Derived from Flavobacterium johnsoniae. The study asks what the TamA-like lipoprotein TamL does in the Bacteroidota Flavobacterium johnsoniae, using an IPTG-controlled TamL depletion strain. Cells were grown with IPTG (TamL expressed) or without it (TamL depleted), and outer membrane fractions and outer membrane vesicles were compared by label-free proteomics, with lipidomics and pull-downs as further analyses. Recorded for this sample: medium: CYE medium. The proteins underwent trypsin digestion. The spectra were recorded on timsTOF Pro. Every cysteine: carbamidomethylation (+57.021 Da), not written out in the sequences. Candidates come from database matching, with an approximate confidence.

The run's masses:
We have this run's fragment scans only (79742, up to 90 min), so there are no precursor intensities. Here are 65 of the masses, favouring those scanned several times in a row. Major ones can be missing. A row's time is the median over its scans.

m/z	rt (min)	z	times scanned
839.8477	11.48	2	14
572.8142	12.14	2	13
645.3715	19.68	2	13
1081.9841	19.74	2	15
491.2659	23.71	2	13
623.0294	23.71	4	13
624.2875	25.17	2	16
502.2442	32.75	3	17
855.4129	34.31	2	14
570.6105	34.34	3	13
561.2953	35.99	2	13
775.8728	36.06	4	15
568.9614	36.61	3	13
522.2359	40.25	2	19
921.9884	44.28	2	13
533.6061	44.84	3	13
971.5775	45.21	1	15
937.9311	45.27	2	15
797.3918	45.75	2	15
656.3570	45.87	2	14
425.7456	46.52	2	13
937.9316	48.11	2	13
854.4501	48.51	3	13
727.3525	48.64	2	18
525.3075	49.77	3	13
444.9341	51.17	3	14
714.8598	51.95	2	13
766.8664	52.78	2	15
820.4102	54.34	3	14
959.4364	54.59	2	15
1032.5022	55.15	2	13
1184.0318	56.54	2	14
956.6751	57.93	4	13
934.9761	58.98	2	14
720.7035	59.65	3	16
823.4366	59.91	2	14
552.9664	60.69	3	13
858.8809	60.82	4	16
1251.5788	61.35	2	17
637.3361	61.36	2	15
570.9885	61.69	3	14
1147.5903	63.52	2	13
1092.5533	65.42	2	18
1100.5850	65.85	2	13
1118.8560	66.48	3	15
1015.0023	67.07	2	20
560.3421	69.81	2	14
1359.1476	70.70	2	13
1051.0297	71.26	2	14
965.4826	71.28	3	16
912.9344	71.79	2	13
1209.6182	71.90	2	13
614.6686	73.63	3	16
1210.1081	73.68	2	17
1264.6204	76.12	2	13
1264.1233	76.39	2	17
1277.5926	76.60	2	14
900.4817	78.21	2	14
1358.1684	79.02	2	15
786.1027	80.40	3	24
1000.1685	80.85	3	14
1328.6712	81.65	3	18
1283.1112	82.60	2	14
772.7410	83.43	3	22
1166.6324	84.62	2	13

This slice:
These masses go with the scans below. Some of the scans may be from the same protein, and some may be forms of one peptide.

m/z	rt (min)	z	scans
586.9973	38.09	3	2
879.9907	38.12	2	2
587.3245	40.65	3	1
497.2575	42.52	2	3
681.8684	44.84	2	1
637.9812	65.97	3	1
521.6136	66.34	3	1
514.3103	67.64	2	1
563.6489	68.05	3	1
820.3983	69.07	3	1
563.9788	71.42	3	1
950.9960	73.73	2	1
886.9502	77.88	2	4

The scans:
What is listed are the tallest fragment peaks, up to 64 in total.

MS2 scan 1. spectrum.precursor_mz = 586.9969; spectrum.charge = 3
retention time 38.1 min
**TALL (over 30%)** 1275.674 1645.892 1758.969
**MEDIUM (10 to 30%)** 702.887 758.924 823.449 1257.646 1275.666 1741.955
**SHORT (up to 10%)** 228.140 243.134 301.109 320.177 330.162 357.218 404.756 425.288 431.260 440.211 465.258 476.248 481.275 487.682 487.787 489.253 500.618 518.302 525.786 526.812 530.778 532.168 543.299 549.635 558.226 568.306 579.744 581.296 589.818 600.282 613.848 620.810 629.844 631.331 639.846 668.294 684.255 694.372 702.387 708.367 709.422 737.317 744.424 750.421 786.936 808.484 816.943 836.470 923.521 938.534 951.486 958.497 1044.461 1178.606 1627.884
Peak annotations: y4 at 431.260; y6 +YN at 708.367; y7 +K at 836.470; y8 +D at 951.486; y8++ at 476.248; y9++ +V at 525.786; y10 +Q at 1178.606; y10++ at 589.818; y11 +P at 1275.666; y12++ +K at 702.387; y13++ +I at 758.924; y14 +E at 1645.892; y14++ at 823.449; b2 +IE at 243.134; b6 at 709.422; b7 +V at 808.484; b7++ at 404.756; b8 +D at 923.521; y10-NH3++ at 581.296; y11-H2O at 1257.646; y13-NH3++ at 750.421; y14-H2O at 1627.884; parent at 1758.969; internal PQVD at 440.211; internal PQVDK at 568.306; y12++ 13C at 702.887
Best candidate: IEIKPQVDKYNINGK (prob. 99%)
Protein: Adenosylhomocysteinase (ahcY, A5FJK3)

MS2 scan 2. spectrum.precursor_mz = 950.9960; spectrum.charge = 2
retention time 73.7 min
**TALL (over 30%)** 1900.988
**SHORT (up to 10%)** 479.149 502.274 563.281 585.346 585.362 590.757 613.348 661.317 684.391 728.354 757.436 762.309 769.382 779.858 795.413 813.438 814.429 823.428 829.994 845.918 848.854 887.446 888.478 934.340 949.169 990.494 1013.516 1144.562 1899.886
Peak annotations: y7 at 757.436; y8 +M at 888.478; b5 at 613.348; b6 +A at 684.391; b7 +E at 813.438; b9 +AE at 1013.516; b10 +M at 1144.562; b7-H2O at 795.413; a5 at 585.362; parent at 1900.988
Best candidate: KEIELAEAEMPGLMALR (prob. 90%)
Protein: Adenosylhomocysteinase (ahcY, A5FJK3)

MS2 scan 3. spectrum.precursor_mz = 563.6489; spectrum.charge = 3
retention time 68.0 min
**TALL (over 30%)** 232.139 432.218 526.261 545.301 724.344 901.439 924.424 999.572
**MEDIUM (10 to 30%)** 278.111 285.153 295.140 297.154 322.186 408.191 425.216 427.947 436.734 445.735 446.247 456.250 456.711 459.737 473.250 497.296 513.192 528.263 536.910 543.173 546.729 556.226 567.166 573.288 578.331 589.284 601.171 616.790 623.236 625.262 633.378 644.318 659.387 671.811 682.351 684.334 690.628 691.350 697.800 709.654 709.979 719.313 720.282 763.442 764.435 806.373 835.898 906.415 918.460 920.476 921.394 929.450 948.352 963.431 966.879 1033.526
Peak annotations: y2 +GR at 232.139; y4 +AE at 432.218; y5 +L at 545.301; y9 at 999.572; y14++ at 763.442; b2 +YN at 278.111; b8 at 918.460; b8++ at 459.737; b8-NH3 at 901.439; internal ING at 285.153
Best candidate: YNINGKDIIILAEGR (prob. 99%)
Protein: Adenosylhomocysteinase (ahcY, A5FJK3)

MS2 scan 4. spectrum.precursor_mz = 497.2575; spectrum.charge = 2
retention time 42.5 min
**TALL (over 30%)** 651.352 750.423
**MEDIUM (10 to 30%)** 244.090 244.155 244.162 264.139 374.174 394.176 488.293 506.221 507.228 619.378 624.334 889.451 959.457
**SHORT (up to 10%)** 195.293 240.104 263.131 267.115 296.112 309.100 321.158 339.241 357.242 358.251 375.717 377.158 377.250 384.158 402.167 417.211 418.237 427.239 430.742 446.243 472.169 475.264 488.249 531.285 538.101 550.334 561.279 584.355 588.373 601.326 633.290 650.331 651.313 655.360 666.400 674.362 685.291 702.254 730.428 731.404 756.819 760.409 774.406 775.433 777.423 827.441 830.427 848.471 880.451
Peak annotations: y2 +PK at 244.162; y4 +ML at 488.293; y5 +Y at 651.352; y6 +V at 750.423; y6++ at 375.717; b2 +NE at 244.090; b4 +VY at 506.221; parent-H2O++ at 488.249; internal VYM at 394.176
Best candidate: NEVYMLPK (prob. 98%)
Protein: Adenosylhomocysteinase (ahcY, A5FJK3)

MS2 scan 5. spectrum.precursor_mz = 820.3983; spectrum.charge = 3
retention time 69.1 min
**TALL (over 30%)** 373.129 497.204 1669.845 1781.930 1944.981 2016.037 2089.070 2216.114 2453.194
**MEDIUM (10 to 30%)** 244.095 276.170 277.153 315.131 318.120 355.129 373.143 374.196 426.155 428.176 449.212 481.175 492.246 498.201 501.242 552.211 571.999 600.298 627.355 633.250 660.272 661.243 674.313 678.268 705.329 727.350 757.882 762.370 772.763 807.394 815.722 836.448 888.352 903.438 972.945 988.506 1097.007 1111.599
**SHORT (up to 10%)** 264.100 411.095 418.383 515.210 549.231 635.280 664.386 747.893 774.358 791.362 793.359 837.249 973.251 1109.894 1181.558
Peak annotations: y3 +YYR at 501.242; y5 +PE at 727.350; y15 at 1781.930; y16 +Y at 1944.981; y17 +A at 2016.037; b3 +EDQ at 373.129; b5 +AA at 515.210; b6 +Y at 678.268; b7 +I at 791.362; b3-H2O at 355.129; b4-H2O at 426.155; b5-H2O at 497.204; b6-H2O at 660.272; b6-NH3 at 661.243; internal DQA at 315.131
Best candidate: EDQAAYIGVEVQGPFKPEYYR (prob. 90%)
Protein: Adenosylhomocysteinase (ahcY, A5FJK3)

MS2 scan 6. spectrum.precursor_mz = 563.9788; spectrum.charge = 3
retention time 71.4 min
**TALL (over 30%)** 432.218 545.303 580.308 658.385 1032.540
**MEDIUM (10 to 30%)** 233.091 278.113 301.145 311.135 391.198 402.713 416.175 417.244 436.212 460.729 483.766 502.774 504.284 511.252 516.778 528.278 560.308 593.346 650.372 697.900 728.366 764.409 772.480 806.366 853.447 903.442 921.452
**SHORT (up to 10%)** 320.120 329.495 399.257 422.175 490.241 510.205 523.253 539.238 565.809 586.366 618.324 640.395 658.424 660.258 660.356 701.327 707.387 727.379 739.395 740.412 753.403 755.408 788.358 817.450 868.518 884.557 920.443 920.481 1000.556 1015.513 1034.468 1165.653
Peak annotations: y4 at 432.218; y5 +L at 545.303; y6 +I at 658.385; y8 +II at 884.557; y12++ at 650.372; b2 +YN at 278.113; b3 +I at 391.198; b7 at 806.366; b9 +II at 1032.540; b9++ at 516.778; y5-NH3 at 528.278; y13-H2O++ at 697.900; y14-NH3++ at 755.408; b7-H2O at 788.358; b9-NH3 at 1015.513; internal N(+0.98)GKD at 416.175
Best candidate: YNIN(+0.98)GKDIIILAEGR (prob. 35%)
Protein: Adenosylhomocysteinase (ahcY, A5FJK3), if the peptide is right

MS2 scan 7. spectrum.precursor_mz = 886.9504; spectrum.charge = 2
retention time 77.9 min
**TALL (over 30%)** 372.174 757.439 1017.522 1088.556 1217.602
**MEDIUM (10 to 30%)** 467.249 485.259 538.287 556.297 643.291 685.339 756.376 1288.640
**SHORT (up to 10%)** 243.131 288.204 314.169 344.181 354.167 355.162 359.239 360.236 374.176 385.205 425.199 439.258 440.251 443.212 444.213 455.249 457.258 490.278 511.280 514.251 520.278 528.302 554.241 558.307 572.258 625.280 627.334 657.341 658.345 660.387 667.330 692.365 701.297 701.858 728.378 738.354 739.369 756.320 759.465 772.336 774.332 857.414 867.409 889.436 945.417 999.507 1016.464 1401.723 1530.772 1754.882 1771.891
Relative to scan 2, the neutral mass is about 128.09 Da lighter. Recurring here: scan 2's y7. Moved by the same mass: that scan's b5 to 485.259 (b4 here), b6 to 556.297 (b5 here), b7 to 685.339 (b6 here), b10 to 1016.464 (b9 here).
Peak annotations: y2 +LR at 288.204; y3 +A at 359.239; y4 +M at 490.278; y6 +GL at 660.387; y7 +P at 757.439; y9 +EM at 1017.522; y10 +A at 1088.556; y11 +E at 1217.602; y12 +A at 1288.640; y13 +L at 1401.723; y14 +E at 1530.772; b2 +EI at 243.131; b3 +E at 372.174; b4 +L at 485.259; b5 +A at 556.297; b6 +E at 685.339; b7 +A at 756.376; b9 +EM at 1016.464; y9-H2O at 999.507; y13-H2O++ at 692.365; b3-H2O at 354.167; b4-H2O at 467.249; b5-H2O at 538.287; b6-H2O at 667.330; b8-H2O at 867.409; a3 at 344.181; a5 at 528.302; a6 at 657.341; a7 at 728.378; internal ELA at 314.169; internal LAEA at 385.205; internal ELAE at 443.212
Best candidate: EIELAEAEMPGLMALR (prob. 99%)
Protein: Adenosylhomocysteinase (ahcY, A5FJK3)

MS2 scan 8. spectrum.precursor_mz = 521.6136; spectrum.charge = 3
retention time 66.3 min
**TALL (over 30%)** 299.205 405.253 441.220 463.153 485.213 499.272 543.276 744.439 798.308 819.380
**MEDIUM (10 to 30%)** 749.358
Peak annotations: y7 at 819.380; y12+++ at 441.220; b3 +LKG at 299.205; b7 at 744.439; internal EDMS at 463.153
Best candidate: LKGFNLAIEDMSPK (prob. 60%)
Protein: Aromatic amino acid hydroxylase (Fjoh_1902, A5FIM7), if the peptide is right

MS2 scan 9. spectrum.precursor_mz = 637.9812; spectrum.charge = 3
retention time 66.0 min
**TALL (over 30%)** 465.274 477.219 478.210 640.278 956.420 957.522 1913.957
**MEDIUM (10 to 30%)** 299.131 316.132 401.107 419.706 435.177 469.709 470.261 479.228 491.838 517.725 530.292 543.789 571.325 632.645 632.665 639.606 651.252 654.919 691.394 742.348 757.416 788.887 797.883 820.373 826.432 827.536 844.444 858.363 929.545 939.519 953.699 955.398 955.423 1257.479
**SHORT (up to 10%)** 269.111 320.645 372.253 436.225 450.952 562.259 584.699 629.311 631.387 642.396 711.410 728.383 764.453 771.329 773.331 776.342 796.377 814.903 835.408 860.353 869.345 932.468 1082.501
Peak annotations: y4 at 477.219; y5 +Y at 640.278; y5++ at 320.645; y6 +M at 771.329; y7 +S at 858.363; y8 +P at 955.423; y8++ at 478.210; b7 at 757.416; b8 +S at 844.444; b9 +I at 957.522; b8-H2O at 826.432; b9-H2O at 939.519; b9-H2O++ at 470.261; internal PSM at 316.132
Best candidate: KTGIEIDSIPSMYGMNR (prob. 90%)
Protein: Aromatic amino acid hydroxylase (Fjoh_1902, A5FIM7)

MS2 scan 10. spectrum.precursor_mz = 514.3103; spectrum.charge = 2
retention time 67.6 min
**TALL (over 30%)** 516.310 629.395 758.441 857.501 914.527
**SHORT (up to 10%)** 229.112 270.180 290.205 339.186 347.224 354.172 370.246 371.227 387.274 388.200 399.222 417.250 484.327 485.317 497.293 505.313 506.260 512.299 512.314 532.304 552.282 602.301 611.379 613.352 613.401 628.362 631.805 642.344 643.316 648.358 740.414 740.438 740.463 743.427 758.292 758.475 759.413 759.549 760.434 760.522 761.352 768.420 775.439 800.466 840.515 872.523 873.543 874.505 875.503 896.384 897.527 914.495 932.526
Peak annotations: y3 +VLR at 387.274; y4 +E at 516.310; y5 +L at 629.395; y6 +E at 758.441; y7 +V at 857.501; y8 +G at 914.527; b3 +LGV at 270.180; b4 +E at 399.222; b5 +L at 512.314; b7 +EV at 740.414; y3-NH3 at 370.246; y5-H2O at 611.379; y6-H2O at 740.438; a4 at 371.227; parent-H2O++ at 505.313
Best candidate: LGVELEVLR (prob. 99%)
Protein: Adenosylhomocysteinase (ahcY, A5FJK3)

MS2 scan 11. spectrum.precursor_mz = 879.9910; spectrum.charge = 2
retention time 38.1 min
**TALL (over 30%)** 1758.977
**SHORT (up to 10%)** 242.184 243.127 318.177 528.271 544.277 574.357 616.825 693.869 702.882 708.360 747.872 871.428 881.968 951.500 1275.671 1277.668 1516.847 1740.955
Same neutral mass as scan 1, in a different charge state and at about the same time. The peaks in common include scan 1's y6, y8 and y11.
Peak annotations: y3 +NGK at 318.177; y6 +YNI at 708.360; y8 +DK at 951.500; y11 +PQV at 1275.671; y13 +IK at 1516.847; y5-NH3 at 528.271; y12-NH3++ at 693.869; parent at 1758.977
Best candidate: IEIKPQVDKYNINGK (prob. 90%)
Protein: Adenosylhomocysteinase (ahcY, A5FJK3)

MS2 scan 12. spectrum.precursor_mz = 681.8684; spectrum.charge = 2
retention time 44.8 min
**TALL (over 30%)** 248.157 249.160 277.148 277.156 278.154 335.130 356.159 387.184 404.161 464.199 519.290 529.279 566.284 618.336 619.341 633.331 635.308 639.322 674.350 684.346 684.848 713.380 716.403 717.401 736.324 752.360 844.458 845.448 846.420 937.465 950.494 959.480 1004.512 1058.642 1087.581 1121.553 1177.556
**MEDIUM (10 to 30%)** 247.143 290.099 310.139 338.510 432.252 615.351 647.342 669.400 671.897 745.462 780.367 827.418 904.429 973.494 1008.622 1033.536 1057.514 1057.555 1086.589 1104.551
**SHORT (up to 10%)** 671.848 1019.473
Peak annotations: y2 +TK at 248.157; y6 at 619.341; y7 +P at 716.403; y8 +Q at 844.458; y9 +E at 973.494; y10 +I at 1086.589; b2 +YL at 277.156; b4 +IE at 519.290; b5 +Q at 647.342; y8-NH3 at 827.418; a2 at 249.160; internal PGNS at 356.159
Best candidate: YLIEQPGNSITK (prob. 99%)
Protein: Ankyrin (Fjoh_4067, A5FCJ6)

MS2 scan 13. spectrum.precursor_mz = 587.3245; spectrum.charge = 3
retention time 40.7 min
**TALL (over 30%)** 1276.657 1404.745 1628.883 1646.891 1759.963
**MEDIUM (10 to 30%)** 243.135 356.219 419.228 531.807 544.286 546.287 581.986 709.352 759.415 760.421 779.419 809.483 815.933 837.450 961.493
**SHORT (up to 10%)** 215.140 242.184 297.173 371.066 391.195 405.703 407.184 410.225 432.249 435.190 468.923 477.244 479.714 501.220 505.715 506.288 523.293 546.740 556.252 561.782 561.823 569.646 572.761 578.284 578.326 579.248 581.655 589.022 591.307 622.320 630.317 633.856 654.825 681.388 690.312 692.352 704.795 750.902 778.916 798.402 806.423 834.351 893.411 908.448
Compared with scan 1, this peptide measures about 0.98 Da heavier. The peaks in common include scan 1's b2. Moved by the same mass, divided by the ion's charge: scan 1's y4 to 432.249, y6 to 709.352, y7 to 837.450, y11 to 1276.657, y13++ to 759.415.
Peak annotations: y4 at 432.249; y5 +N at 546.287; y6 +Y at 709.352; y7 +K at 837.450; y7++ at 419.228; y11 at 1276.657; y12 +K at 1404.745; y12+++ at 468.923; y13++ +I at 759.415; y14 +E at 1646.891; b2 +IE at 243.135; b3 +I at 356.219; b13++ at 778.916; y11-NH3++ at 630.317; y13-NH3++ at 750.902; y14-H2O at 1628.883; a2 at 215.140; parent-NH3+++ at 581.655; parent at 1759.963; internal YNI at 391.195; b13++ 13C at 779.419
Best candidate: IEIKPQVDKYNIN(+0.98)GK (prob. 90%)
Protein: Adenosylhomocysteinase (ahcY, A5FJK3)

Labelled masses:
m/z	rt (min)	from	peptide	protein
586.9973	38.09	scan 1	IEIKPQVDKYNINGK	ahcY
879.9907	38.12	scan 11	IEIKPQVDKYNINGK	ahcY
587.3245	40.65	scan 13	IEIKPQVDKYNIN(+0.98)GK	ahcY
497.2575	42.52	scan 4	NEVYMLPK	ahcY
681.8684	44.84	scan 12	YLIEQPGNSITK	Ankyrin (A5FCJ6)
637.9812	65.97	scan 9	KTGIEIDSIPSMYGMNR	Aromatic amino acid hydroxylase (A5FIM7)
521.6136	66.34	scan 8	LKGFNLAIEDMSPK (uncertain)	Aromatic amino acid hydroxylase (A5FIM7), if the peptide is right
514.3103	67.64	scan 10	LGVELEVLR	ahcY
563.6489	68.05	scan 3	YNINGKDIIILAEGR	ahcY
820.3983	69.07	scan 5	EDQAAYIGVEVQGPFKPEYYR	ahcY
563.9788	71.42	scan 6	YNIN(+0.98)GKDIIILAEGR (only a guess)	ahcY, if the peptide is right
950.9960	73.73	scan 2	KEIELAEAEMPGLMALR	ahcY
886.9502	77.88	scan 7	EIELAEAEMPGLMALR	ahcY

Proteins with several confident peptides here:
- Scans 1, 2, 3, 4, 5, 7, 10, 11 and 13: 7 peptides of Adenosylhomocysteinase (ahcY, A5FJK3). These scans cover residues 24-40, 326-349, 387-394 and 408-437 of its 438 residues. Scan 6 may belong here too.